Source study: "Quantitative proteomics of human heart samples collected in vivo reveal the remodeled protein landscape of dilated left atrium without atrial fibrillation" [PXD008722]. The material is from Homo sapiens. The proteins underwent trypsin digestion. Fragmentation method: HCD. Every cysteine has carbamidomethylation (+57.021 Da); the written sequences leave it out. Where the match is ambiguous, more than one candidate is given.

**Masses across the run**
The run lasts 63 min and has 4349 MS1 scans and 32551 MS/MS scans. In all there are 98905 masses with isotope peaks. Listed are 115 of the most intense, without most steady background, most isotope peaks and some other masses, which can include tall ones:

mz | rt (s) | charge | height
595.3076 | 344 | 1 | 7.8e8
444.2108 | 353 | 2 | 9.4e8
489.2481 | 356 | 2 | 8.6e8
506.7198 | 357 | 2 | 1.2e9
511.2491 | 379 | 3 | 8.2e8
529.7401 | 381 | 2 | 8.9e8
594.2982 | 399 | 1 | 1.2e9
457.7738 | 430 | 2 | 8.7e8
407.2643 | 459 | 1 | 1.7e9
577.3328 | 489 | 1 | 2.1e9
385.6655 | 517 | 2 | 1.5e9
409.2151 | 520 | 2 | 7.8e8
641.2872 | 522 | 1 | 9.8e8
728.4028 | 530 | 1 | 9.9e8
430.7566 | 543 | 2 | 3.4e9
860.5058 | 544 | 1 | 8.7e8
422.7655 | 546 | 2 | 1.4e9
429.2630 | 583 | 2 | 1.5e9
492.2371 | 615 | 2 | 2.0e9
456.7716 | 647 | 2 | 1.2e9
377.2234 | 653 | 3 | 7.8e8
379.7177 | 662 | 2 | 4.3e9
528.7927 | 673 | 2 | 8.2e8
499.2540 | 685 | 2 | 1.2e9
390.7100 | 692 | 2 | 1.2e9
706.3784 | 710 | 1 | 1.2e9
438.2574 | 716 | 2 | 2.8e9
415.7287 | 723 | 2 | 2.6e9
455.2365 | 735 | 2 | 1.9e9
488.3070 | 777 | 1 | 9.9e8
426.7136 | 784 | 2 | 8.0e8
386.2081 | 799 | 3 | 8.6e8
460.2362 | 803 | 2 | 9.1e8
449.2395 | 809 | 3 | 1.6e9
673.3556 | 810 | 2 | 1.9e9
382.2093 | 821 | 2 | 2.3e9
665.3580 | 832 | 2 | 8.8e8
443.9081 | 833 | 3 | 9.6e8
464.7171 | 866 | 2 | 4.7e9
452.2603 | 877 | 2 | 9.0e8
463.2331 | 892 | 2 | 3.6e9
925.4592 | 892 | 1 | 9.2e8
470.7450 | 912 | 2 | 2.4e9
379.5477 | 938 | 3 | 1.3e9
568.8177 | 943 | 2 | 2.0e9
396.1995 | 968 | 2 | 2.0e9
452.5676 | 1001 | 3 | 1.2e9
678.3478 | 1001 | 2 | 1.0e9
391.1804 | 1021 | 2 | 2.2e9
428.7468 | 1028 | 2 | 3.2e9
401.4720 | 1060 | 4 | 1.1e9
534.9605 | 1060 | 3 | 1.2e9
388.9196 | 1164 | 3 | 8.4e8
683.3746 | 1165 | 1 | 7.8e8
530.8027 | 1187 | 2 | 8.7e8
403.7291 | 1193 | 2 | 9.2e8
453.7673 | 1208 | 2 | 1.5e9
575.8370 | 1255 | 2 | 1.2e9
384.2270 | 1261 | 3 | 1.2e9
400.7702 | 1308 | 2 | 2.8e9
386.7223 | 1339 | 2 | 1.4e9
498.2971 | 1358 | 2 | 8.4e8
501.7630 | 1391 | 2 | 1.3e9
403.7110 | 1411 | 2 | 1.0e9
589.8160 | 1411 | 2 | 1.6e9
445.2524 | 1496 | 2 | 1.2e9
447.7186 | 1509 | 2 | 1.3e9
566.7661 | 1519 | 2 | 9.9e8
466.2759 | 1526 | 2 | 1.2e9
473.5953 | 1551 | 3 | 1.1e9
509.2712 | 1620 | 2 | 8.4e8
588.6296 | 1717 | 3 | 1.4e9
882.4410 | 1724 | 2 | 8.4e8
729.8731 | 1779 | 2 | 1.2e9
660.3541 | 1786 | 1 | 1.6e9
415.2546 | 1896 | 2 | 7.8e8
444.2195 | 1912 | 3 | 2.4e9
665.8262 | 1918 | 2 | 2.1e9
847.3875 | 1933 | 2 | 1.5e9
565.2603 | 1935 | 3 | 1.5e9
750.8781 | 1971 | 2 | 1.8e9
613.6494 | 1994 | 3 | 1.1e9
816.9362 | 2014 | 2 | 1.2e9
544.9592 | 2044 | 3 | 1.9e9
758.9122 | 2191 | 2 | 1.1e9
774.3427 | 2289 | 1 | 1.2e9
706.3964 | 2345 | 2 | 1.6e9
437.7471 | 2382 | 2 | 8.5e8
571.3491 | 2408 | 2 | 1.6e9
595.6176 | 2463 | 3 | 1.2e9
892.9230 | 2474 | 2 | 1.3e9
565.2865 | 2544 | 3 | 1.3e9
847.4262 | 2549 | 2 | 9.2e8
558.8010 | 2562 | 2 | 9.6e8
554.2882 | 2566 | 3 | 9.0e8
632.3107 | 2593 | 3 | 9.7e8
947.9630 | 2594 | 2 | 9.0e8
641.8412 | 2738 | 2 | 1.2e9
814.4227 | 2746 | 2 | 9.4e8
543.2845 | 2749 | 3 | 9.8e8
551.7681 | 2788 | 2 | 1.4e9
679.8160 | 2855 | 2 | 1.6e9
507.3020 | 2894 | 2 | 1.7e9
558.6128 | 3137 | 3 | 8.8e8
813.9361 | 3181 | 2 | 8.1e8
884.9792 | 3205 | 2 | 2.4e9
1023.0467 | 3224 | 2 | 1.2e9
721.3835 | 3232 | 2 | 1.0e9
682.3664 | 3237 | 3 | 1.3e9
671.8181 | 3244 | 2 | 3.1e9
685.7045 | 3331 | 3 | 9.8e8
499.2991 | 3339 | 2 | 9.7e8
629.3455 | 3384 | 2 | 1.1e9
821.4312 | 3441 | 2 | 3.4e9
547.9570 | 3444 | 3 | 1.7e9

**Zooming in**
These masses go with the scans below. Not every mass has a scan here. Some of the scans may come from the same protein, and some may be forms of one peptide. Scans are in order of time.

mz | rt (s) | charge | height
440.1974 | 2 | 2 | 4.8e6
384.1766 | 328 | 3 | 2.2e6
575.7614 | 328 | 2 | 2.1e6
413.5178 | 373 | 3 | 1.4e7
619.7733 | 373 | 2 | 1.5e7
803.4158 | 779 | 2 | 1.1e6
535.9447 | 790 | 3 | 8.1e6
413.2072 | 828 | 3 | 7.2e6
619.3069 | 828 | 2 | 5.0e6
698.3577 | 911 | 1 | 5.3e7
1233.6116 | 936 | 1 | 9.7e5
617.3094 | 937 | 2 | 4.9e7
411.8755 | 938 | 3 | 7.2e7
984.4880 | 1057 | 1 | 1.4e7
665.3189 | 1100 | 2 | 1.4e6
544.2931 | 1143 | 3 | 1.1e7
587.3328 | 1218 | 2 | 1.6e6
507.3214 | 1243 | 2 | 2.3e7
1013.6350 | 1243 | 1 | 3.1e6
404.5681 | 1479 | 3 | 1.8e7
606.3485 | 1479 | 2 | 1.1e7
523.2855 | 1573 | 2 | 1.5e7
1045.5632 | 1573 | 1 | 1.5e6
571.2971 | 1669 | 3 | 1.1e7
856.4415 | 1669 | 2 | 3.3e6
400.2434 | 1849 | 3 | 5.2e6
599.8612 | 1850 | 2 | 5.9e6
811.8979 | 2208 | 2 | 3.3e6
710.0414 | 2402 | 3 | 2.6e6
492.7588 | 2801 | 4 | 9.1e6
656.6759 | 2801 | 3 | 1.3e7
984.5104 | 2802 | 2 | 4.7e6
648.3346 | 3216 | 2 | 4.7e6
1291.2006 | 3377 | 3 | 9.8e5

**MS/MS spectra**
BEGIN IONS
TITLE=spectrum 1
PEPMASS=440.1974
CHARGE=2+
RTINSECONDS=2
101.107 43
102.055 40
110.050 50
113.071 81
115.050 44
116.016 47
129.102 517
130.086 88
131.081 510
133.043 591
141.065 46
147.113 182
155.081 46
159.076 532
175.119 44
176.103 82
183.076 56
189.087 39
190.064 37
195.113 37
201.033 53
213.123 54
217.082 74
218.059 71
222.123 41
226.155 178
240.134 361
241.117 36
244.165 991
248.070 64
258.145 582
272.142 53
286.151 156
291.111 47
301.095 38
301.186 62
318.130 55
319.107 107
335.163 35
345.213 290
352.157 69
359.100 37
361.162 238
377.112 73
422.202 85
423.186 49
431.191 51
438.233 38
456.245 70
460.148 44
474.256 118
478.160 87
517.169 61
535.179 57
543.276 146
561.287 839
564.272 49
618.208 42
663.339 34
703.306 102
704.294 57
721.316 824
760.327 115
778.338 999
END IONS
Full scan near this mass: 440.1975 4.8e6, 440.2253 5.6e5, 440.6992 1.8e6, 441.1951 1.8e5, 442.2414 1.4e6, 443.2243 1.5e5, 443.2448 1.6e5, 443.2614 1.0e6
Proposed sequence: TGCSETPK
ID confidence: 99%
Peak assignments: 778.34 [y7]; 244.17 [y2]; 561.29 [y5]; 721.32 [y6]; 133.04 [imm. C(cam)]; 159.08 [b2]; 129.10 [y1-H2O]; 131.08 [a2]; 345.21 [y3]; 361.16 [y6^2]; 147.11 [y1]; 226.16 [y2-H2O]; 543.28 [y5-H2O]; 474.26 [y4]; 760.33 [y7-H2O]; 319.11 [b3]; 703.31 [y6-H2O]; 130.09 [y1-NH3]; 478.16 [int CSET]; 217.08 [int SE]; 377.11 [int CSE]; 218.06 [int GC]; 456.25 [y4-H2O]; 352.16 [y6-H2O^2]; 248.07 [int CS]; 517.17 [b5-H2O]; 704.29 [y6-NH3]; 535.18 [b5]; 318.13 [int SET]; 272.14 [y5-H2O^2]; 431.19 [parent-H2O^2]; 291.11 [a3]; 141.07 [b2-H2O]; 101.11 [imm. K]; 102.06 [imm. E]; 189.09 [int SE-CO]; 301.10 [b3-H2O]; 190.06 [int GC-CO]; 359.10 [int CSE-H2O]

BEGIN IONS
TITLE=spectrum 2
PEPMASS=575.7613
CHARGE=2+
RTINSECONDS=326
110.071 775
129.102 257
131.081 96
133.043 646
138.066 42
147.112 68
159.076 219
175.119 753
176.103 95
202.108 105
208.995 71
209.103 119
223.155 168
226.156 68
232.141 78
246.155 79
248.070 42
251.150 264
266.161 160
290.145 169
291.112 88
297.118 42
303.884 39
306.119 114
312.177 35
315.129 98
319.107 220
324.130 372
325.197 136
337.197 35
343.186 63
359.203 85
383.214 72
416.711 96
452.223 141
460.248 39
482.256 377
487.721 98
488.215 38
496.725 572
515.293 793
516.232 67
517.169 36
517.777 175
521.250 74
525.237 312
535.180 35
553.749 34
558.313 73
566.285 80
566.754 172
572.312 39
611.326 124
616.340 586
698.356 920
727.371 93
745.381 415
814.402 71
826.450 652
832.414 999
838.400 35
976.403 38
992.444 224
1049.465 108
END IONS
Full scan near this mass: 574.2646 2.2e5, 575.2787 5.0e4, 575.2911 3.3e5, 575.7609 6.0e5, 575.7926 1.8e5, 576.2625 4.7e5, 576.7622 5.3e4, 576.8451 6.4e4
Relative to scan 1, this peptide measures about 271.13 Da heavier. The peaks in common include scan 1's b2, b3 and b5. Shifted by that mass: that scan's y2 to 515.29 (y4 here), y3 to 616.34 (y5 here), y4 to 745.38 (y6 here), y5 to 832.41 (y7 here), y6 to 992.44 (y8 here).
Proposed sequence: TGCSETPKN(+0.98)R
ID confidence: 99%
Peak assignments: 832.41 [y7]; 515.29 [y4]; 175.12 [y1]; 133.04 [imm. C(cam)]; 616.34 [y5]; 496.73 [y8^2]; 745.38 [y6]; 525.24 [y9^2]; 992.44 [y8]; 319.11 [b3]; 159.08 [b2]; 566.75 [parent-H2O^2]; 290.15 [y2]; 1049.47 [y9]; 487.72 [y8-H2O^2]; 131.08 [a2]; 416.71 [y7^2]; 727.37 [y6-H2O]; 291.11 [a3]; 814.40 [y7-H2O]; 226.16 [int PK]; 516.23 [y9-H2O^2]; 248.07 [int CS]; 488.22 [y8-NH3^2]; 976.40 [b9]; 517.17 [b5-H2O]; 535.18 [b5]

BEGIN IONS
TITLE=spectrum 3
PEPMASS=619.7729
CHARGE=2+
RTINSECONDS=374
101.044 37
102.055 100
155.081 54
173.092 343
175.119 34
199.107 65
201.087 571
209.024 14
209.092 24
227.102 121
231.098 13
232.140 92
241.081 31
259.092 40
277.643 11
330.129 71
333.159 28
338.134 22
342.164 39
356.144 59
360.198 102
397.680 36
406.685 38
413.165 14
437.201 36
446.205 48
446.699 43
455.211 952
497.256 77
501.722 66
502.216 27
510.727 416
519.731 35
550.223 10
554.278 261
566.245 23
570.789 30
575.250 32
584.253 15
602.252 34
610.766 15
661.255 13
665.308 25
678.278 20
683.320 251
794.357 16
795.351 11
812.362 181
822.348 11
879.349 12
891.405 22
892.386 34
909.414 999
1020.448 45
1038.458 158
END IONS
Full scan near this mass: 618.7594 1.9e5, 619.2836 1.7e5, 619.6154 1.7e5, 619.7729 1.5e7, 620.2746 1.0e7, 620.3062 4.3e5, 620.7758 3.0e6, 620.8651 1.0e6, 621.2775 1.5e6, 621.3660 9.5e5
Proposed sequence: AEEPEEGHQGR
ID confidence: 99%
Peak assignments: 909.41 [y8]; 455.21 [y8^2]; 201.09 [b2]; 510.73 [y9-H2O^2]; 173.09 [a2]; 554.28 [y5]; 683.32 [y6]; 812.36 [y7]; 1038.46 [y9]; 227.10 [int EP]; 360.20 [y3]; 102.06 [imm. E]; 232.14 [y2]; 497.26 [y4]; 330.13 [b3]; 199.11 [int EP-CO]; 356.14 [int EEP]; 446.21 [y8-H2O^2]; 1020.45 [y9-H2O]; 446.70 [y8-NH3^2]; 259.09 [int EE]; 342.16 [y6^2]; 406.69 [y7^2]; 397.68 [y7-H2O^2]; 519.73 [y9^2]; 175.12 [y1]; 892.39 [y8-NH3]; 575.25 [y10-H2O^2]; 241.08 [int EE-H2O]; 333.16 [y6-H2O^2]; 665.31 [y6-H2O]; 209.09 [int EP-H2O]; 338.13 [int EEP-H2O]; 891.41 [y8-H2O]; 678.28 [int PEEGHQ]; 794.36 [y7-H2O]; 584.25 [y10^2]; 610.77 [parent-H2O^2]; 413.17 [int PEEG]; 231.10 [int EE-CO]; 879.35 [b8]; 277.64 [y5^2]; 550.22 [int PEEGH]

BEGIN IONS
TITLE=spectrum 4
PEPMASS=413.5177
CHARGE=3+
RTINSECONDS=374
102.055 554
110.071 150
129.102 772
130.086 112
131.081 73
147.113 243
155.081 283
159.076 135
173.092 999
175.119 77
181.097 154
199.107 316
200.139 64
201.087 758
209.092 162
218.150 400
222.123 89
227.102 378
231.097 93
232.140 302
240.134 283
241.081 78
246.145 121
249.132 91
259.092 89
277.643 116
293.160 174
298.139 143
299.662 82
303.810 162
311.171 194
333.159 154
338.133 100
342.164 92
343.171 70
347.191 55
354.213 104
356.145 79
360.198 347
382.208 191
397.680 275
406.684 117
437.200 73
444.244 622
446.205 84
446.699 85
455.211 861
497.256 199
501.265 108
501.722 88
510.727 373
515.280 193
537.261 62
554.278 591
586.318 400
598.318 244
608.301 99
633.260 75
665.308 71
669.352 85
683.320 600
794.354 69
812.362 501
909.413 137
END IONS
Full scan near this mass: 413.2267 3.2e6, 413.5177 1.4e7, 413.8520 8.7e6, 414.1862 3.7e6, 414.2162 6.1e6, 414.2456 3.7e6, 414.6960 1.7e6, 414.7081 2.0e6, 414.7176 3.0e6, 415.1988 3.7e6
Same neutral mass as scan 3, in a different charge state and at about the same time. The peaks in common include scan 3's y5, y5^2, y6, y6^2, y7, y7^2, y8 and y8^2.
Proposed sequence: AEEPEEGHQGR
ID confidence: 99%
Peak assignments: 173.09 [a2]; 455.21 [y8^2]; 201.09 [b2]; 683.32 [y6]; 554.28 [y5]; 102.06 [imm. E]; 812.36 [y7]; 227.10 [int EP]; 510.73 [y9-H2O^2]; 360.20 [y3]; 199.11 [int EP-CO]; 232.14 [y2]; 397.68 [y7-H2O^2]; 497.26 [y4]; 303.81 [y8^3]; 209.09 [int EP-H2O]; 333.16 [y6-H2O^2]; 110.07 [imm. H]; 909.41 [y8]; 406.68 [y7^2]; 277.64 [y5^2]; 338.13 [int EEP-H2O]; 231.10 [int EE-CO]; 342.16 [y6^2]; 249.13 [y4^2]; 259.09 [int EE]; 446.70 [y8-NH3^2]; 446.21 [y8-H2O^2]; 356.15 [int EEP]; 241.08 [int EE-H2O]; 175.12 [y1]; 665.31 [y6-H2O]; 343.17 [y3-NH3]; 794.35 [y7-H2O]

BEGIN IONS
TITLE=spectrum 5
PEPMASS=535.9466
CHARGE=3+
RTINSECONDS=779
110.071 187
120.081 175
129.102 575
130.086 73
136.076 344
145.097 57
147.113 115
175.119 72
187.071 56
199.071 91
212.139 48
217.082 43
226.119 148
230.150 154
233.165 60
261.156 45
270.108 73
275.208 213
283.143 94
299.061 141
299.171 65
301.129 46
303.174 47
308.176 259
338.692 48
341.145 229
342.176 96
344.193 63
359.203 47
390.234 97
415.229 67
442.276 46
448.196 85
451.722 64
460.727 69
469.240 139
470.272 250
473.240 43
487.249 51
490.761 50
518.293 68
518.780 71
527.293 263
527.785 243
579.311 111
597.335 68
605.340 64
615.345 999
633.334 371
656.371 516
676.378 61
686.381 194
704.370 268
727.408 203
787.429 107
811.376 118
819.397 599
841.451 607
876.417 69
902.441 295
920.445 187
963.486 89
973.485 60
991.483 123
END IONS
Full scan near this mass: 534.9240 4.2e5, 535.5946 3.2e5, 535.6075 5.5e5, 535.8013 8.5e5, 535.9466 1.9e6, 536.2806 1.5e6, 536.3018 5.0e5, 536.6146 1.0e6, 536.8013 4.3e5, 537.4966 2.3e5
Proposed sequence: ERALYADTAPQDKK
ID confidence: 99%
Peak assignments: 615.35 [y5]; 819.40 [b7]; 129.10 [y1-H2O]; 633.33 [b5]; 136.08 [imm. Y]; 704.37 [b6]; 308.18 [y5^2]; 470.27 [b4]; 341.15 [int PQD]; 275.21 [y2]; 686.38 [y6]; 920.45 [b8]; 226.12 [int PQ]; 469.24 [int PQDK]; 991.48 [b9]; 147.11 [y1]; 787.43 [y7]; 390.23 [y3]; 199.07 [int DT-H2O]; 963.49 [a9]; 130.09 [y1-NH3]; 460.73 [b8^2]; 518.29 [y4]; 597.34 [y5-H2O]; 299.17 [y5-H2O^2]; 451.72 [b8-H2O^2]; 605.34 [a5]; 676.38 [a6]; 973.49 [y9]; 187.07 [int AD]; 487.25 [y9^2]; 442.28 [a4]; 217.08 [int DT]

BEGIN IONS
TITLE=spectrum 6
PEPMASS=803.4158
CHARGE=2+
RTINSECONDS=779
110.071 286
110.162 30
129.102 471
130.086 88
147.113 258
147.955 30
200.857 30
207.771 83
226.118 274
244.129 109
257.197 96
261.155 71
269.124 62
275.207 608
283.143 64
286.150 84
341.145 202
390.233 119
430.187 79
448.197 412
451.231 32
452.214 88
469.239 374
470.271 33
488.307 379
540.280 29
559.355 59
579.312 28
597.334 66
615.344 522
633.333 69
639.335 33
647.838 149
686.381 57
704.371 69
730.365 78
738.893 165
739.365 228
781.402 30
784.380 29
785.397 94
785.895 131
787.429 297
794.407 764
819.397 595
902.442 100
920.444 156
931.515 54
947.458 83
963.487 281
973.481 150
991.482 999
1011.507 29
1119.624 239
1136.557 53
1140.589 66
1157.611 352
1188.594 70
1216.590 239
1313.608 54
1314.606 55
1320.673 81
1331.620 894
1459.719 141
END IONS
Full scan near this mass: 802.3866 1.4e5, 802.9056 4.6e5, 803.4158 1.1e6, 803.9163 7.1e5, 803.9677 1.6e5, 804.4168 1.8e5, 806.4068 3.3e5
The same neutral mass as scan 5, at another charge and at about the same time. Recurring here: scan 5's b8, b9, y1, y2, y3, y5, y6 and y7.
Proposed sequence: ERALYADTAPQDKK
ID confidence: 99%
Peak assignments: 991.48 [b9]; 1331.62 [b12]; 794.41 [parent-H2O^2]; 275.21 [y2]; 819.40 [b7]; 615.34 [y5]; 129.10 [y1-H2O]; 469.24 [int PQDK]; 787.43 [y7]; 963.49 [a9]; 226.12 [int PQ]; 147.11 [y1]; 1216.59 [b11]; 341.15 [int PQD]; 738.89 [y13^2]; 920.44 [b8]; 1459.72 [b13]; 390.23 [y3]; 244.13 [int DK]; 257.20 [y2-H2O]; 452.21 [b8-NH3^2]; 130.09 [y1-NH3]; 286.15 [b2]; 1320.67 [y12]; 730.37 [b13^2]; 1188.59 [a11]; 704.37 [b6]; 633.33 [b5]; 597.33 [y5-H2O]; 269.12 [b2-NH3]; 686.38 [y6]; 1314.61 [b12-H2O+i]; 1313.61 [b12-H2O]; 1136.56 [y10]; 470.27 [b4]

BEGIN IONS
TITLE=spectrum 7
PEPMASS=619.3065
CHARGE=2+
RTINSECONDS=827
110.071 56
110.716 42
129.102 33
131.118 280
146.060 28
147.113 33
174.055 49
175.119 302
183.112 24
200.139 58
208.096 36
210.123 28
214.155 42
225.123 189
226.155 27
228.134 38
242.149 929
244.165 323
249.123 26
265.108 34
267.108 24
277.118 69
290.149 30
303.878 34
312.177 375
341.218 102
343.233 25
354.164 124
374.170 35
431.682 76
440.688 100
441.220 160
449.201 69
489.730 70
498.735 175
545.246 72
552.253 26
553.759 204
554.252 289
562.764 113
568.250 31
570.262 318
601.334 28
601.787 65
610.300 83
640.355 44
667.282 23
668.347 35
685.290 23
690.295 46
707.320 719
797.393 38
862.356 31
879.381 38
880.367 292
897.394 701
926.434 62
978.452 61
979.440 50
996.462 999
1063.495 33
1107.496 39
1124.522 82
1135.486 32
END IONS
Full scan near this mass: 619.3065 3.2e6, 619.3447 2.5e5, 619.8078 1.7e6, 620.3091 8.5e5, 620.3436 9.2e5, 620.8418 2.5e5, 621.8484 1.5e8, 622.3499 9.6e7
Proposed sequence: IQVW(+3.99)HEEHR
ID confidence: 90%
Peak assignments: 996.46 [y7]; 242.15 [b2]; 707.32 [y5]; 897.39 [y6]; 312.18 [y2]; 570.26 [y4]; 175.12 [y1]; 880.37 [y6-NH3]; 554.25 [y8-NH3^2]; 553.76 [y8-H2O^2]; 225.12 [b2-NH3]; 498.74 [y7^2]; 441.22 [y3]; 354.16 [y5^2]; 562.76 [y8^2]; 341.22 [b3]; 440.69 [y6-NH3^2]; 610.30 [parent-H2O^2]; 1124.52 [y8]; 489.73 [y7-H2O^2]; 449.20 [y6^2]; 277.12 [y4-NH3^2]; 926.43 [b7]; 978.45 [y7-H2O]; 200.14 [int QV-CO]; 110.07 [imm. H]; 979.44 [y7-NH3]; 690.30 [y5-NH3]; 640.36 [a5]; 214.16 [a2]; 1107.50 [y8-NH3]; 797.39 [b6]; 228.13 [int QV]; 879.38 [y6-H2O]; 668.35 [b5]; 1063.50 [b8]; 290.15 [int VW(+3.99)]; 552.25 [y4-H2O]; 267.11 [int HE]

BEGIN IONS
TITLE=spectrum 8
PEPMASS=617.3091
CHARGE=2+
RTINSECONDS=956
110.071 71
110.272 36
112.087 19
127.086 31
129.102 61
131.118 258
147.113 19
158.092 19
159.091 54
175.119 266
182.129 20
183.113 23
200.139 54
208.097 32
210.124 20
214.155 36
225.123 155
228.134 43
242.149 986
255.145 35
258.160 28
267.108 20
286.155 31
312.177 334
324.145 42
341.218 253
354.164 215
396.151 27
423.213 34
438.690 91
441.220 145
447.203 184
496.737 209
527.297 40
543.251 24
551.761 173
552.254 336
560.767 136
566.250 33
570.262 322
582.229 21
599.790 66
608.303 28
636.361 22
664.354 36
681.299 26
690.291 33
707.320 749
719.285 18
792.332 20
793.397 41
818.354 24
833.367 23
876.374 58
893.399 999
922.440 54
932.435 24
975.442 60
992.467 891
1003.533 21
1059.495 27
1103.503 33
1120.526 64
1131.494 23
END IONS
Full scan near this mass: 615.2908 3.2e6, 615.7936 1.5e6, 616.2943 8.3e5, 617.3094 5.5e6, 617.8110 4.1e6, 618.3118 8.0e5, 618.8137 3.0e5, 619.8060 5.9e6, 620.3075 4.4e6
Against scan 7, this peptide measures about 3.99 Da lighter. Shared peaks include scan 7's b2, b3, y1, y2, y3, y4, y5 and y5^2. Shifted by that mass: that scan's b5 to 664.35, b6 to 793.40, b7 to 922.44, b8 to 1059.50, y6 to 893.40.
Proposed sequence: IQVWHEEHR
ID confidence: 99%
Peak assignments: 893.40 [y6]; 242.15 [b2]; 992.47 [y7]; 707.32 [y5]; 552.25 [y4-H2O]; 312.18 [y2]; 570.26 [y4]; 175.12 [y1]; 341.22 [b3]; 354.16 [y5^2]; 496.74 [y7^2]; 447.20 [y6^2]; 551.76 [y8-H2O^2]; 225.12 [b2-NH3]; 441.22 [y3]; 560.77 [y8^2]; 438.69 [y6-NH3^2]; 110.07 [imm. H]; 1120.53 [y8]; 975.44 [y7-NH3]; 876.37 [y6-NH3]; 922.44 [b7]; 159.09 [imm. W]; 200.14 [int QV-CO]; 228.13 [int QV]; 324.15 [int WH]; 793.40 [b6]; 527.30 [b4]; 664.35 [b5]; 214.16 [a2]; 423.21 [y3-H2O]; 690.29 [y5-NH3]; 1103.50 [y8-NH3]; 286.16 [int VW]; 258.16 [int VW-CO]; 608.30 [parent-H2O^2]; 1059.50 [b8]; 396.15 [int HEE]; 636.36 [a5]; 582.23 [int WHEE]; 267.11 [int HE]; 112.09 [imm. R-NH3]; 158.09 [y1-NH3]

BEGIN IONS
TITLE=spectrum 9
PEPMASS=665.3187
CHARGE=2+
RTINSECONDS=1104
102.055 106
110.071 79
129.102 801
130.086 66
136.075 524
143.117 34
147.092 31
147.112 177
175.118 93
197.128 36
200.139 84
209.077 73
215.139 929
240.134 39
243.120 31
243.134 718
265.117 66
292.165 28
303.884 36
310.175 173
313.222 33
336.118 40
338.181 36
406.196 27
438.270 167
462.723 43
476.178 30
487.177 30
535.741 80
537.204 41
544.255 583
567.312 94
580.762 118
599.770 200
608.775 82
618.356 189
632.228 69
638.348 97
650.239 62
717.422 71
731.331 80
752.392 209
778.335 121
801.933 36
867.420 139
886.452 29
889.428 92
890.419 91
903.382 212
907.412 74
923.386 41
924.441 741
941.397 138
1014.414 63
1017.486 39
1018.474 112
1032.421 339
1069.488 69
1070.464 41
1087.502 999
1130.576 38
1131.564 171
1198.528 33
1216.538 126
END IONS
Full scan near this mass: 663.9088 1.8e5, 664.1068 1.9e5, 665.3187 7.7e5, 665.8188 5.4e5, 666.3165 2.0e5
Proposed sequence: LEYGDNAEKYK
ID confidence: 99%
Peak assignments: 1087.50 [y9]; 215.14 [a2]; 129.10 [y1-H2O]; 924.44 [y8]; 243.13 [b2]; 544.26 [y9^2]; 136.08 [imm. Y]; 752.39 [y6]; 599.77 [y10-H2O^2]; 147.11 [y1]; 310.18 [y2]; 438.27 [y3]; 867.42 [y7]; 1216.54 [y10]; 102.06 [imm. E]; 638.35 [y5]; 567.31 [y4]; 608.78 [y10^2]; 535.74 [y9-NH3^2]; 907.41 [y8-NH3]; 1069.49 [y9-H2O]; 130.09 [y1-NH3]; 462.72 [y8^2]; 336.12 [int YGD]; 1198.53 [y10-H2O]; 292.17 [y2-H2O]; 406.20 [b3]

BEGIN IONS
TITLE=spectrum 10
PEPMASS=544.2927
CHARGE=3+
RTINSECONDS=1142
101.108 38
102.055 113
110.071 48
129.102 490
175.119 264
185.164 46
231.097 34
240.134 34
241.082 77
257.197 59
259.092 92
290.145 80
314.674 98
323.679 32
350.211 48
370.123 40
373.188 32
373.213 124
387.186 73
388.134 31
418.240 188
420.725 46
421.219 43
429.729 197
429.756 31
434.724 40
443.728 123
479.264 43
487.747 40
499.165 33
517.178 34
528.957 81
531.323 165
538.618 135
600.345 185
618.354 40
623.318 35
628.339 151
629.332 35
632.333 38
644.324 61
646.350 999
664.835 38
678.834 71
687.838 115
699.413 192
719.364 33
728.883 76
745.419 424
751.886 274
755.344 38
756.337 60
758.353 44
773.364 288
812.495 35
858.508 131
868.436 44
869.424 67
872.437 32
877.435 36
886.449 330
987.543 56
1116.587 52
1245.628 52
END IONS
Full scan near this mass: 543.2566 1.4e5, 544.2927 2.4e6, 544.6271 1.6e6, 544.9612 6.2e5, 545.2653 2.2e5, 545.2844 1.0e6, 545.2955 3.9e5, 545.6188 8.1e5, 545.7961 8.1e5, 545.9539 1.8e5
Proposed sequence: not identified

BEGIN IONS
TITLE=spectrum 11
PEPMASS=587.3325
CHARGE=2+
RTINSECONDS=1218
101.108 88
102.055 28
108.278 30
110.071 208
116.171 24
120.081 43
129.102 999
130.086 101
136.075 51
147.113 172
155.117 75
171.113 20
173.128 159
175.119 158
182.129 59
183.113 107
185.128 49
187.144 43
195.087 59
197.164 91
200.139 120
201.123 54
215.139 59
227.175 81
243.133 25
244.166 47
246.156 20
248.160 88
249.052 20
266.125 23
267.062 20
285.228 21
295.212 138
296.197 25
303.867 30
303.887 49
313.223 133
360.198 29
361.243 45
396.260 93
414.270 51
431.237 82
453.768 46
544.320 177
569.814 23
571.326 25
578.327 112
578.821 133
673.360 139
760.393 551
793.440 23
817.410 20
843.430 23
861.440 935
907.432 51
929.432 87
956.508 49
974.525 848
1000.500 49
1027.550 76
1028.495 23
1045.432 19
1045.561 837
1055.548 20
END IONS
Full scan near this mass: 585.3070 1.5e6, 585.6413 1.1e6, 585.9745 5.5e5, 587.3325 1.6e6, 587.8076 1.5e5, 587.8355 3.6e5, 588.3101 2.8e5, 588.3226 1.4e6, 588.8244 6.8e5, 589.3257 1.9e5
Proposed sequence: KALTSELANAR
ID confidence: 99%
Peak assignments: 861.44 [y8]; 974.53 [y9]; 1045.56 [y10]; 760.39 [y7]; 544.32 [y5]; 175.12 [y1]; 673.36 [y6]; 295.21 [b3-H2O]; 578.82 [parent-NH3^2]; 313.22 [b3]; 200.14 [b2]; 578.33 [parent-H2O^2]; 183.11 [b2-NH3]; 396.26 [b4-H2O]; 101.11 [a1]; 431.24 [y4]; 1027.55 [y10-H2O]; 182.13 [b2-H2O]; 215.14 [int LT]; 414.27 [b4]; 956.51 [y9-H2O]; 185.13 [int AL]; 187.14 [int LT-CO]; 360.20 [y3]; 102.06 [imm. E]; 296.20 [b3-NH3]; 243.13 [int EL]; 843.43 [y8-H2O]; 285.23 [a3]; 246.16 [y2]

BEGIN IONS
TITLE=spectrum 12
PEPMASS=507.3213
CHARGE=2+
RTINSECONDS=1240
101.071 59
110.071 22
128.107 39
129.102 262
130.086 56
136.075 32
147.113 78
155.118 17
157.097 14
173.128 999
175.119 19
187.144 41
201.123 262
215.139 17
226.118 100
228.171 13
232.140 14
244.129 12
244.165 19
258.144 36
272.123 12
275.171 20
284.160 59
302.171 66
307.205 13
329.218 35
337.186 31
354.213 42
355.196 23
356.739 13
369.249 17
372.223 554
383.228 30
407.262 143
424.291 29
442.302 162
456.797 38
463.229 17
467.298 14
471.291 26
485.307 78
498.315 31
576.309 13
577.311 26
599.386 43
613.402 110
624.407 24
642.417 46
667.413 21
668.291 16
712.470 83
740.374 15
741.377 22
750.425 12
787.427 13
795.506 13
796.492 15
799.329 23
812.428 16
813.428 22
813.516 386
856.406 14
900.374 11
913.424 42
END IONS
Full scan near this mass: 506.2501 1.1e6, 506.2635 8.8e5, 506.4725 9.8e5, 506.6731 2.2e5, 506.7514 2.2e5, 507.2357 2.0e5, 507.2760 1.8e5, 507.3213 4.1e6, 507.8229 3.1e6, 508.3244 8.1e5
Proposed sequence: TVTVKIPQK
ID confidence: 95%
Peak assignments: 173.13 [a2]; 372.22 [y3]; 813.52 [y7]; 201.12 [b2]; 129.10 [y1-H2O]; 442.30 [int TVKI]; 407.26 [y7^2]; 613.40 [y5]; 226.12 [int PQ]; 712.47 [y6]; 147.11 [y1]; 485.31 [y4]; 302.17 [b3]; 284.16 [b3-H2O]; 101.07 [imm. Q]; 130.09 [y1-NH3]; 642.42 [b6]; 354.21 [y3-H2O]; 456.80 [y8^2]; 258.14 [y2-NH3]; 329.22 [int TVK]; 498.32 [parent-H2O^2]; 383.23 [b4-H2O]; 624.41 [b6-H2O]; 355.20 [y3-NH3]; 275.17 [y2]; 796.49 [y7-NH3]; 467.30 [y4-H2O]; 795.51 [y7-H2O]; 307.21 [y5^2]; 356.74 [y6^2]; 228.17 [int VK]

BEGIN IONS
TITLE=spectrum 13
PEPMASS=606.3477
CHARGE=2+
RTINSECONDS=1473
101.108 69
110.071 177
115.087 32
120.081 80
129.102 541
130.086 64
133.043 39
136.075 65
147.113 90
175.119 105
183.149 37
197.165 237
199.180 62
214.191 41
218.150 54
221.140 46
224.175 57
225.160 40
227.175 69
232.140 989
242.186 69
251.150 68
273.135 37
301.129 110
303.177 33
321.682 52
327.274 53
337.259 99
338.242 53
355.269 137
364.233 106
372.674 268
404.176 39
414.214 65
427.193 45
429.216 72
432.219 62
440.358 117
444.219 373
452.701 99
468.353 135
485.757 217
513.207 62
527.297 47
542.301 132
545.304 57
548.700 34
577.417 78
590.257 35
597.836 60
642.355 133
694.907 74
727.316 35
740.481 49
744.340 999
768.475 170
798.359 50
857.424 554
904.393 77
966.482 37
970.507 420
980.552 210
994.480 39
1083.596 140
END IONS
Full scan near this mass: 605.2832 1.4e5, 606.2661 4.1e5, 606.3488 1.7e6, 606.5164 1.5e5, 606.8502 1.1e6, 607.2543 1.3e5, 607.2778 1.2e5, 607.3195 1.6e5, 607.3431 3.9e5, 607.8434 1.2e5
Proposed sequence: KLLLHYPDGR
ID confidence: 99%
Peak assignments: 744.34 [y6]; 232.14 [y2]; 857.42 [y7]; 970.51 [y8]; 444.22 [y4]; 372.67 [y6^2]; 485.76 [y8^2]; 980.55 [b8]; 110.07 [imm. H]; 768.48 [b6]; 1083.60 [y9]; 355.27 [b3]; 468.35 [b4]; 542.30 [y9^2]; 440.36 [a4]; 301.13 [int HY]; 364.23 [int LLH]; 175.12 [y1]; 337.26 [b3-H2O]; 429.22 [y7^2]; 101.11 [a1]; 227.18 [int LL]; 242.19 [b2]; 251.15 [int LH]; 136.08 [imm. Y]; 414.21 [int LHY]; 199.18 [int LL-CO]; 513.21 [int HYPD]; 597.84 [parent-NH3^2]; 224.18 [b2-H2O]; 327.27 [a3]; 338.24 [b3-NH3]; 740.48 [a6]; 527.30 [int LLHY]; 427.19 [y4-NH3]; 214.19 [a2]; 225.16 [b2-NH3]; 273.14 [int HY-CO]; 590.26 [y5-NH3]; 727.32 [y6-NH3]

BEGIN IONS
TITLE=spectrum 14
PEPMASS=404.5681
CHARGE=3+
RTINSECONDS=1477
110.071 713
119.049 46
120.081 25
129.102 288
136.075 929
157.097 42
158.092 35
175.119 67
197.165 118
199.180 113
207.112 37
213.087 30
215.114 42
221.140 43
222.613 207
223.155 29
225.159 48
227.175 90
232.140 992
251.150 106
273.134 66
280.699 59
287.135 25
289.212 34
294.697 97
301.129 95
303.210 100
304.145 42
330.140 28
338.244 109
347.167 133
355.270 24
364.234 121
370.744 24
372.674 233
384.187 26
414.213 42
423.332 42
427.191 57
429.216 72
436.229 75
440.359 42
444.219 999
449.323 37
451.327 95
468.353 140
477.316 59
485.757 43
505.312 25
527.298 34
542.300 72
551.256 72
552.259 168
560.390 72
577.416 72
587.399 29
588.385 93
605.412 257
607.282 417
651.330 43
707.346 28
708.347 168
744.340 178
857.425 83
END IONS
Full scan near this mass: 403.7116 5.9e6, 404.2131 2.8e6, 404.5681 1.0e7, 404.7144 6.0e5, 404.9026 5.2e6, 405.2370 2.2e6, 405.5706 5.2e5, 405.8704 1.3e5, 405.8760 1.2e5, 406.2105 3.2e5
Same neutral mass as scan 13, in a different charge state and at about the same time. The peaks in common include that scan's y2, y4, y6, y6^2, y7, y7^2, y8^2 and y9^2.
Proposed sequence: KLLLHYPDGR
ID confidence: 99%
Peak assignments: 444.22 [y4]; 232.14 [y2]; 136.08 [imm. Y]; 110.07 [imm. H]; 607.28 [y5]; 605.41 [b5]; 372.67 [y6^2]; 222.61 [y4^2]; 744.34 [y6]; 468.35 [b4]; 347.17 [y3]; 364.23 [int LLH]; 199.18 [int LL-CO]; 338.24 [b3-NH3]; 251.15 [int LH]; 303.21 [b5^2]; 294.70 [b5-NH3^2]; 451.33 [b4-NH3]; 301.13 [int HY]; 588.39 [b5-NH3]; 227.18 [int LL]; 857.43 [y7]; 577.42 [a5]; 429.22 [y7^2]; 542.30 [y9^2]; 175.12 [y1]; 273.13 [int HY-CO]; 477.32 [int LLLH]; 427.19 [y4-NH3]; 225.16 [b2-NH3]; 485.76 [y8^2]; 440.36 [a4]; 215.11 [y2-NH3]; 304.15 [y5^2]; 414.21 [int LHY]; 158.09 [y1-NH3]; 527.30 [int LLHY]; 213.09 [int PD]; 587.40 [b5-H2O]; 223.16 [int LH-CO]; 330.14 [y3-NH3]; 355.27 [b3]

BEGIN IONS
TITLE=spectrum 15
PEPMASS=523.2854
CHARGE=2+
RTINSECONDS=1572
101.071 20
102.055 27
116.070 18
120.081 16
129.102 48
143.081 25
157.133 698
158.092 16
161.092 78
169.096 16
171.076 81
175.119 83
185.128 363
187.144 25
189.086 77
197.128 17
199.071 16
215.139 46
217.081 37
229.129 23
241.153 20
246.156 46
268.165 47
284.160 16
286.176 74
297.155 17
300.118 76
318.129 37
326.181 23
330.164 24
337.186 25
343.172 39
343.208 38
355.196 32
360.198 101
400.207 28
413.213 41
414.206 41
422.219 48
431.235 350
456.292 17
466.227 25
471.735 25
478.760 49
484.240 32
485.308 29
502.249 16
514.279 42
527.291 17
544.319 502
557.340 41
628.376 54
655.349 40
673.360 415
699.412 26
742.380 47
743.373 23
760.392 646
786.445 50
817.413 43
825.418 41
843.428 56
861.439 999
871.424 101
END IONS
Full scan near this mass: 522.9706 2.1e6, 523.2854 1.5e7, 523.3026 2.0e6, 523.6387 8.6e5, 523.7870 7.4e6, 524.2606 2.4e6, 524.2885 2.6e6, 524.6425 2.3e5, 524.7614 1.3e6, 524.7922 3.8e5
Relative to scan 11, the neutral mass is about 128.09 Da lighter. Shared peaks include scan 11's y1, y2, y3, y4, y5, y6, y7 and y8. Moved by the same mass: scan 11's b3 to 185.13 (b2 here), b4 to 286.18 (b3 here).
Proposed sequence: ALTSELANAR
ID confidence: 99%
Peak assignments: 861.44 [y8]; 157.13 [a2]; 760.39 [y7]; 544.32 [y5]; 673.36 [y6]; 185.13 [b2]; 431.24 [y4]; 360.20 [y3]; 175.12 [y1]; 171.08 [int TS-H2O]; 161.09 [int TS-CO]; 189.09 [int TS]; 300.12 [int TSE-H2O]; 286.18 [b3]; 843.43 [y8-H2O]; 478.76 [y9-H2O^2]; 422.22 [y8-H2O^2]; 268.17 [b3-H2O]; 742.38 [y7-H2O]; 246.16 [y2]; 215.14 [int LT]; 514.28 [parent-H2O^2]; 414.21 [y4-NH3]; 655.35 [y6-H2O]; 343.17 [y3-NH3]; 318.13 [int TSE]; 217.08 [int SE]; 355.20 [b4-H2O]; 484.24 [b5-H2O]; 102.06 [imm. E]; 187.14 [int LT-CO]; 337.19 [y6^2]; 330.16 [int SEL]; 229.13 [y2-NH3]; 743.37 [y7-NH3]; 527.29 [y5-NH3]; 197.13 [int LT-H2O]; 158.09 [y1-NH3]; 199.07 [int SE-H2O]; 502.25 [b5]
Looks chimeric with: AKTALPAQSAATLPAR/3 at m/z 522.97, with 343.21 [y3]; 456.29 [y4]; 485.31 [b5]; 557.34 [y5]; 628.38 [y6]; 699.41 [y7]; 786.45 [y8]

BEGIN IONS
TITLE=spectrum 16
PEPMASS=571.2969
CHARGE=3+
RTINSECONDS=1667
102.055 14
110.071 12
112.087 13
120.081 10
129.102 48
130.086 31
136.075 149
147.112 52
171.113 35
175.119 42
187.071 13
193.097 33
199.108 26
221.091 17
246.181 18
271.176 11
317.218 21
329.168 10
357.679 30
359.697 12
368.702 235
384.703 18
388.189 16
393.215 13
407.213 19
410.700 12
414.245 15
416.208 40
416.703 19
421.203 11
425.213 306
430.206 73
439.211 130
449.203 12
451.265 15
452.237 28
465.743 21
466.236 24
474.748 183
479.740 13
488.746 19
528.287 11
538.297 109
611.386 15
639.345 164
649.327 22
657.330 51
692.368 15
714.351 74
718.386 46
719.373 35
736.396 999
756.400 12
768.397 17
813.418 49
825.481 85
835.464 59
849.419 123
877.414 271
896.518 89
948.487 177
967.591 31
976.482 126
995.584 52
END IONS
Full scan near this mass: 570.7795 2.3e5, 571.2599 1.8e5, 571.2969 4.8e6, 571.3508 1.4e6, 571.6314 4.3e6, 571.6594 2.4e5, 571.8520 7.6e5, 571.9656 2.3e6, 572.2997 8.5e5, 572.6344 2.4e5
Proposed sequence: RKEGGEGYVPTSYLR
ID confidence: 99%
Peak assignments: 736.40 [y6]; 877.41 [b8]; 368.70 [y6^2]; 948.49 [a9]; 639.35 [y5]; 136.08 [imm. Y]; 439.21 [b8^2]; 976.48 [b9]; 849.42 [a8]; 538.30 [y4]; 714.35 [b7]; 430.21 [b8-H2O^2]; 835.46 [y7]; 657.33 [b6]; 718.39 [y6-H2O]; 175.12 [y1]; 719.37 [y6-NH3]; 171.11 [int PT-CO]; 193.10 [int GY-CO]; 357.68 [b7^2]; 199.11 [int PT]; 488.75 [b9^2]; 221.09 [int GY]; 451.27 [y3]; 414.25 [b3]; 102.06 [imm. E]; 187.07 [int EG]; 112.09 [imm. R-NH3]; 479.74 [b9-H2O^2]; 449.20 [int EGYV]; 359.70 [y6-H2O^2]; 528.29 [b5]; 271.18 [y2-NH3]; 329.17 [b6^2]

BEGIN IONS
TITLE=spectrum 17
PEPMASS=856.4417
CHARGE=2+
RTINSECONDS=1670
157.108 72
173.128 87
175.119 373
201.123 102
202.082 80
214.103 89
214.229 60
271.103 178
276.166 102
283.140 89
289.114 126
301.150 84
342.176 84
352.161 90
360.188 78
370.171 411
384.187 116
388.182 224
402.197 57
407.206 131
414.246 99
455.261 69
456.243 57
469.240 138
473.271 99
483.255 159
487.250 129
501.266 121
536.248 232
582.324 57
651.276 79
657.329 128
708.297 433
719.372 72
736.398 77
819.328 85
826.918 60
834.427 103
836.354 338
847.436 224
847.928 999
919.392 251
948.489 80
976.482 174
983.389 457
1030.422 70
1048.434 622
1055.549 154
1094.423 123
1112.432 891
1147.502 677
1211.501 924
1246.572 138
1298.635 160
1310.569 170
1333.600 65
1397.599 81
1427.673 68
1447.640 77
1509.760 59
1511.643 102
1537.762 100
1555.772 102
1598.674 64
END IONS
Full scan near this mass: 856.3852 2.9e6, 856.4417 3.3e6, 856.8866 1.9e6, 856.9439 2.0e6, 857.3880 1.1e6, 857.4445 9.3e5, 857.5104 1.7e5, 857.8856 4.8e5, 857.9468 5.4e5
The same neutral mass as scan 16, at another charge and at about the same time. Shared peaks include scan 16's b3, b6, b9, y1 and y6.
Proposed sequence: RKEGGEGYVPTSYLR
ID confidence: 90%
Peak assignments: 847.93 [parent-NH3^2]; 175.12 [y1]; 847.44 [parent-H2O^2]; 976.48 [b9]; 1298.64 [y12]; 1055.55 [y9]; 657.33 [b6]; 1555.77 [y14]; 1537.76 [b14]; 414.25 [b3]; 948.49 [a9]; 736.40 [y6]; 719.37 [y6-NH3]; 157.11 [y1-H2O]; 1427.67 [y13]; 1509.76 [a14]
Looks chimeric with: ISGGSVVEM(+15.99)QGDEMTR/2 at m/z 856.39, with 201.12 [b2]; 276.17 [y2]; 402.20 [b5]; 407.21 [y3]; 501.27 [b6]; 536.25 [y4]; 651.28 [y5]; 708.30 [y6]; 836.35 [y7]; 983.39 [y8]; 1112.43 [y9]; 1211.50 [y10]; 1310.57 [y11]; 1397.60 [y12]; 1511.64 [y14]; 1598.67 [y15]

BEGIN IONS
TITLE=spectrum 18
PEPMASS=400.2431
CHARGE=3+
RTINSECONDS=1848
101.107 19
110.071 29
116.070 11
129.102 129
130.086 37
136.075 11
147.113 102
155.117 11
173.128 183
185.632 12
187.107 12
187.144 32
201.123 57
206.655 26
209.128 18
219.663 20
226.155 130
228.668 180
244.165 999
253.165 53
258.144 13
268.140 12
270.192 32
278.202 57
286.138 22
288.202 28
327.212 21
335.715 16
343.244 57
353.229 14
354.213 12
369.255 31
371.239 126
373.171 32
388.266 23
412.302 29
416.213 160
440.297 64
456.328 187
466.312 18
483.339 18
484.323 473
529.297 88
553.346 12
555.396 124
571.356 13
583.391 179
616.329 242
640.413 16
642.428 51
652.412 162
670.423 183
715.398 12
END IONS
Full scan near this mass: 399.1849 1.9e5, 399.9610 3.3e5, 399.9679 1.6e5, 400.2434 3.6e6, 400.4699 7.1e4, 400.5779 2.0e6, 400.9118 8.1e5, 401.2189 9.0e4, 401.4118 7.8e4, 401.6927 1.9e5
Proposed sequence: LRTIVSIGDPK
ID confidence: 99%
Peak assignments: 244.17 [y2]; 484.32 [b4]; 616.33 [y6]; 456.33 [a4]; 670.42 [b6]; 173.13 [int SI-CO]; 583.39 [b5]; 652.41 [b6-H2O]; 416.21 [y4]; 226.16 [y2-H2O]; 129.10 [y1-H2O]; 371.24 [b3]; 555.40 [a5]; 147.11 [y1]; 529.30 [y5]; 201.12 [int SI]; 343.24 [a3]; 253.17 [b2-NH3]; 642.43 [a6]; 130.09 [y1-NH3]; 270.19 [b2]; 373.17 [int SIGD]; 286.14 [int IGD]; 101.11 [imm. K]; 466.31 [b4-H2O]; 335.72 [b6^2]; 353.23 [b3-H2O]; 258.14 [int SIG]; 715.40 [y7]; 354.21 [b3-NH3]; 187.11 [int VS]

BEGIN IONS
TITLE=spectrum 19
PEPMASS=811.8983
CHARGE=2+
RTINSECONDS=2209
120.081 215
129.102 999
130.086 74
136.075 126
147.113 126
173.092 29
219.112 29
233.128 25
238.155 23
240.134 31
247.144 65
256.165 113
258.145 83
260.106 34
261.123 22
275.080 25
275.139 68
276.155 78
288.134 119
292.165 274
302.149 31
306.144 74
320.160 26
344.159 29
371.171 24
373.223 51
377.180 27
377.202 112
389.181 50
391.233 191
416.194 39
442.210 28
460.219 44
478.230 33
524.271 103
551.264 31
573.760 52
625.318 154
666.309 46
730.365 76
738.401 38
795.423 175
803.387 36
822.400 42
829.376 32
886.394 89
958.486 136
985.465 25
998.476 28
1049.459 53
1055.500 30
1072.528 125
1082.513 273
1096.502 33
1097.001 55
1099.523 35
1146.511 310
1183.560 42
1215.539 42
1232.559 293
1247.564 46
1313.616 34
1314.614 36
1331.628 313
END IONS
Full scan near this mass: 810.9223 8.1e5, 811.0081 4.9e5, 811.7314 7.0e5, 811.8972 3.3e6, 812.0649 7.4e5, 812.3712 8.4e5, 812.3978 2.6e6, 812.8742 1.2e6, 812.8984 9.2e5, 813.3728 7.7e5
Proposed sequence: YKVCNYGLTFTQ(+0.98)K
ID confidence: 99%
Peak assignments: 129.10 [y1-H2O]; 1331.63 [y11]; 1232.56 [y10]; 292.17 [b2]; 120.08 [imm. F]; 391.23 [b3]; 795.42 [y7]; 625.32 [y5]; 958.49 [y8]; 136.08 [imm. Y]; 147.11 [y1]; 1072.53 [y9]; 377.20 [y3]; 524.27 [y4]; 258.15 [y2-H2O]; 276.16 [y2]; 730.37 [y12^2]; 130.09 [y1-NH3]; 275.14 [b2-NH3]; 373.22 [b3-H2O]; 1215.54 [y10-NH3]; 738.40 [y6]; 1314.61 [y11-H2O+i]; 803.39 [parent-NH3^2]; 1099.52 [b9]; 260.11 [int VC]; 1313.62 [y11-H2O]; 551.26 [b4]; 1055.50 [y9-NH3]; 998.48 [b8]; 275.08 [int CN]

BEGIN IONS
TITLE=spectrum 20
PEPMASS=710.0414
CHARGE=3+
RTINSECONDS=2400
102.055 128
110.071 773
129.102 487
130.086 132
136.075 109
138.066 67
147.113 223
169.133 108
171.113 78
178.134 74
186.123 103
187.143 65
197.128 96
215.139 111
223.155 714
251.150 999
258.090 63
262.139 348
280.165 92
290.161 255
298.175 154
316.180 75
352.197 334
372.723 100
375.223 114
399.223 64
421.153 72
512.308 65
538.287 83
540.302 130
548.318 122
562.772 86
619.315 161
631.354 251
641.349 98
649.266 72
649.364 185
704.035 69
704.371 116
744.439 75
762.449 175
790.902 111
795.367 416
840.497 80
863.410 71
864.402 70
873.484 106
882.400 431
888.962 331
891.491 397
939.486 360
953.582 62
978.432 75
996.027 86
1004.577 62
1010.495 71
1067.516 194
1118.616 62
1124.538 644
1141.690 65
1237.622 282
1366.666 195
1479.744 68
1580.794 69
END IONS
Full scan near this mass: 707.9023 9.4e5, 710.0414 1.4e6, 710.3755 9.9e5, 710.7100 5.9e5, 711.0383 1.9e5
Proposed sequence: HLTPVTLELGGKSPCYIDK
ID confidence: 99%
Peak assignments: 251.15 [b2]; 110.07 [imm. H]; 223.16 [a2]; 1124.54 [y10]; 129.10 [y1-H2O]; 882.40 [y7]; 795.37 [y6]; 891.49 [b8]; 939.49 [y17^2]; 262.14 [y2]; 352.20 [b3]; 888.96 [y16^2]; 1237.62 [y11]; 631.35 [b6-H2O]; 147.11 [y1]; 1366.67 [y12]; 1067.52 [y9]; 649.36 [b6]; 762.45 [b7]; 619.32 [y11^2]; 298.18 [int TPV]; 130.09 [y1-NH3]; 540.30 [int PVTLE]; 102.06 [imm. E]; 548.32 [b5]; 704.37 [parent-NH3^3]; 375.22 [y3]; 790.90 [y14^2]; 215.14 [int LT]; 136.08 [imm. Y]; 169.13 [int PV-CO]; 873.48 [b8-H2O]; 186.12 [int GK]; 372.72 [b7-H2O^2]; 197.13 [int PV]; 280.17 [int TPV-H2O]; 562.77 [y10^2]; 996.03 [y18^2]; 538.29 [y4]; 171.11 [int LG]; 744.44 [b7-H2O]; 316.18 [b6-H2O^2]; 649.27 [int PCYID]; 421.15 [int PCY]; 1010.50 [y8]; 704.04 [parent-H2O^3]; 1580.79 [y14]; 1479.74 [y13]; 187.14 [int LT-CO]; 399.22 [int TPVT]; 258.09 [int PC]; 1004.58 [b9]; 1118.62 [b11]

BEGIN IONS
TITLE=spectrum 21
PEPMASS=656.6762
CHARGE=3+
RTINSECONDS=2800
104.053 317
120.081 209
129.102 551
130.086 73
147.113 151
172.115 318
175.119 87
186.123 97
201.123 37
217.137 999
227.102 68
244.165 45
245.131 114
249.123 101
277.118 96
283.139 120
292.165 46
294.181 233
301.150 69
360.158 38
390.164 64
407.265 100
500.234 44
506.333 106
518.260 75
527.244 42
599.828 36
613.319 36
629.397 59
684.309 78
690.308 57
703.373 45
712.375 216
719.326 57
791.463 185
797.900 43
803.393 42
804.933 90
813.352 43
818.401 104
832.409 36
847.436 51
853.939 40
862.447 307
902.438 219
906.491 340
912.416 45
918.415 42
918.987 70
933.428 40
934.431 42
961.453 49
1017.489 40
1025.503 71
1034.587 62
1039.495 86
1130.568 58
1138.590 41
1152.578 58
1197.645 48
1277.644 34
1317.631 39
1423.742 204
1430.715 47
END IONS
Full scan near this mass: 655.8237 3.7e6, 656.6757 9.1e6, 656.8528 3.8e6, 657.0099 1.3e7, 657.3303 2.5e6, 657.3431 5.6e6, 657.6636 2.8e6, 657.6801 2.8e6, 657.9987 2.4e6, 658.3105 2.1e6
Proposed sequence: MIDGKPEYKN(+0.98)GLDVLFK
ID confidence: 99%
Peak assignments: 217.14 [a2]; 129.10 [y1-H2O]; 906.49 [y8]; 104.05 [imm. M]; 862.45 [y15^2]; 294.18 [y2]; 712.38 [y12^2]; 120.08 [imm. F]; 1423.74 [y12]; 791.46 [y7]; 147.11 [y1]; 245.13 [b2]; 506.33 [y4]; 407.27 [y3]; 186.12 [int GK]; 804.93 [y14^2]; 518.26 [int KPEY]; 130.09 [y1-NH3]; 918.99 [y16^2]; 301.15 [int DGK]; 227.10 [int PE]; 390.16 [int PEY]; 1034.59 [y9]; 690.31 [int PEYKN(+0.98)G]; 1197.65 [y10]; 292.17 [int YK]; 703.37 [y12-H2O^2]; 934.43 [b8]; 853.94 [y15-NH3^2]; 360.16 [b3]

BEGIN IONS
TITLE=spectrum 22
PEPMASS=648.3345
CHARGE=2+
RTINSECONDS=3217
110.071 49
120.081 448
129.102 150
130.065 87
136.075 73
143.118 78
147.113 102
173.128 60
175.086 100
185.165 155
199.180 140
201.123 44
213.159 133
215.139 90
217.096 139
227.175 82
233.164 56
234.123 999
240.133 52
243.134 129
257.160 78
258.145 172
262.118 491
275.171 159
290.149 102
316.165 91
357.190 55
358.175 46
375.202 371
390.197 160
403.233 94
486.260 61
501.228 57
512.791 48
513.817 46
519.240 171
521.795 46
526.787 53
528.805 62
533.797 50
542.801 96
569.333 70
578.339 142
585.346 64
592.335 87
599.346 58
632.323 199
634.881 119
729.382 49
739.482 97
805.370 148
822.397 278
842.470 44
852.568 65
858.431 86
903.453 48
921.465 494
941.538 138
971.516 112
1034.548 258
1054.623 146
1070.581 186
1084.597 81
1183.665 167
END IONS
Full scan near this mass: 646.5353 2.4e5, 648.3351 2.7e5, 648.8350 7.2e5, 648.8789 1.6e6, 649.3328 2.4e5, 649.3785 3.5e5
Proposed sequence: NFIVW(+3.99)LEDQK
ID confidence: 90%
Peak assignments: 234.12 [a2]; 921.47 [y7]; 262.12 [b2]; 120.08 [imm. F]; 375.20 [b3]; 822.40 [y6]; 1034.55 [y8]; 632.32 [y5]; 258.15 [y2-NH3]; 519.24 [y4]; 390.20 [y3]; 275.17 [y2]; 185.17 [int IV-CO]; 129.10 [y1-H2O]; 805.37 [y6-NH3]; 213.16 [int IV]; 243.13 [int LE]; 147.11 [y1]; 290.15 [int VW(+3.99)]; 403.23 [int IVW(+3.99)]; 215.14 [int LE-CO]; 257.16 [y2-H2O]; 501.23 [y4-H2O]; 357.19 [b3-H2O]; 903.45 [y7-H2O]; 358.18 [b3-NH3]

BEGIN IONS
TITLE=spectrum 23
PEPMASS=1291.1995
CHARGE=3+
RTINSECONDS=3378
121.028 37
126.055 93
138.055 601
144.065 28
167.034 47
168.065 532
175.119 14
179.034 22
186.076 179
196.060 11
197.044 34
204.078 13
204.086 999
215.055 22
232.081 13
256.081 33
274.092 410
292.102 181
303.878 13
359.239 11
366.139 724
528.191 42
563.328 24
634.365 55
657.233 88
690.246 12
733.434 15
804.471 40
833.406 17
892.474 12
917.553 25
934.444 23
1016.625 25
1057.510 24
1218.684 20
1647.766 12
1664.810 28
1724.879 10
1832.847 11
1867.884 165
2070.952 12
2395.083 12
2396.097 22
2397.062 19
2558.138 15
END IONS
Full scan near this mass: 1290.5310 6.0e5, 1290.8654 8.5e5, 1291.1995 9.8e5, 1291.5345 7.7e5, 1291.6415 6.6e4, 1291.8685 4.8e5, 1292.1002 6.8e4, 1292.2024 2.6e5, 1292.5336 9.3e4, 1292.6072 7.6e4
Proposed sequence: GCN(+2204.77)DSDVLAVAGFALR picked at isotope +2
ID confidence: 90%
Peak assignments: 204.09 [ox HexNAc]; 366.14 [ox HexHexNAc]; 138.06 [ox HexNAc fragment]; 168.07 [ox HexNAc-2H2O]; 274.09 [ox NeuAc-H2O]; 292.10 [ox NeuAc]; 186.08 [ox HexNAc-H2O]; 1867.88 [Y1]; 657.23 [ox HexHexNAcNeuAc]; 634.37 [y6]; 528.19 [ox Hex2HexNAc]; 804.47 [y8]; 1664.81 [Y0]; 144.07 [ox HexNAc fragment]; 917.55 [y9]; 1016.63 [y10]; 563.33 [y5]; 934.44 [Y1^2]; 2396.10 [Y4+i]; 1218.68 [y12]; 733.43 [y7]; 175.12 [y1]; 2070.95 [Y2]; 2395.08 [Y4]; 359.24 [y3]

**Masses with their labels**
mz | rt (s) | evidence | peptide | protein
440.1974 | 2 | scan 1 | TGCSETPK | SRL (or a close relative)
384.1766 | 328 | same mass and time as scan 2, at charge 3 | TGCSETPKN(+0.98)R | SRL (or a close relative)
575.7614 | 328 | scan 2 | TGCSETPKN(+0.98)R | SRL (or a close relative)
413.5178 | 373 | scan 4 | AEEPEEGHQGR | SRL
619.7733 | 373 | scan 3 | AEEPEEGHQGR | SRL
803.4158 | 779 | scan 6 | ERALYADTAPQDKK | SRL
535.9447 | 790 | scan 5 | ERALYADTAPQDKK | SRL
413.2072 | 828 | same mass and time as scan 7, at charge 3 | IQVW(+3.99)HEEHR | MSN
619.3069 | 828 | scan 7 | IQVW(+3.99)HEEHR | MSN
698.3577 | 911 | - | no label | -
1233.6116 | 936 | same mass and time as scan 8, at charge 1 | IQVWHEEHR | MSN
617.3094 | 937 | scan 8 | IQVWHEEHR | MSN
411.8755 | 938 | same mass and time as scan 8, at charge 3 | IQVWHEEHR | MSN
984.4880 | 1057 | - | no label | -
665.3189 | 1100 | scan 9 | LEYGDNAEKYK | RTRAF
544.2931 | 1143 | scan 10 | no label | -
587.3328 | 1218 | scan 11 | KALTSELANAR | MSN
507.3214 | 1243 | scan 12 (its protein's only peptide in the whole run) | TVTVKIPQK | ALDH1A2 (rests on one peptide)
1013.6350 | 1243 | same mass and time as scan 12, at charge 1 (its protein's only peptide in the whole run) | TVTVKIPQK | ALDH1A2 (rests on one peptide)
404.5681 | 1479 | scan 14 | KLLLHYPDGR | SRL
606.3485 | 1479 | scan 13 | KLLLHYPDGR | SRL
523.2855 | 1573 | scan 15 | ALTSELANAR | MSN
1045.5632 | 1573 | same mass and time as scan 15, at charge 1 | ALTSELANAR | MSN
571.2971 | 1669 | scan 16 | RKEGGEGYVPTSYLR | TRIP10
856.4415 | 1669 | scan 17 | RKEGGEGYVPTSYLR | TRIP10
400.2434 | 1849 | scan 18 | LRTIVSIGDPK | PAK2
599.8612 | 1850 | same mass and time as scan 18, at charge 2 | LRTIVSIGDPK | PAK2
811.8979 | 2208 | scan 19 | YKVCNYGLTFTQ(+0.98)K | VDAC3
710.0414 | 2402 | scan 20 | HLTPVTLELGGKSPCYIDK | ALDH3A2
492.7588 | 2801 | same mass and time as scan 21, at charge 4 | MIDGKPEYKN(+0.98)GLDVLFK | SLC25A11
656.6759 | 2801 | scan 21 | MIDGKPEYKN(+0.98)GLDVLFK | SLC25A11
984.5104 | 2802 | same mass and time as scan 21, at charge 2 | MIDGKPEYKN(+0.98)GLDVLFK | SLC25A11
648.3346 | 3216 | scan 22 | NFIVW(+3.99)LEDQK | RTRAF
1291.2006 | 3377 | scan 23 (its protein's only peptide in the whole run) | GCN(+2204.77)DSDVLAVAGFALR picked at isotope +2 | FETUB (rests on one peptide)

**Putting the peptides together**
- Scans 1, 2, 3, 4, 5, 6, 13 and 14: 5 peptides of Isoform 2 of Sarcalumenin (SRL, Q86TD4-1). These scans cover residues 52-74, 461-471 and 919-928 of its 932 residues. 2 of the peptides could also come from a close relative.
- Scans 7, 8, 11 and 15: 3 peptides of Moesin (MSN, P26038). These scans cover residues 172-180 and 523-533 of its 577 residues.
- Scans 9 and 22: 2 peptides of RNA transcription, translation and transport factor protein (RTRAF, Q9Y224). These scans cover residues 27-36 and 90-100 of its 244 residues.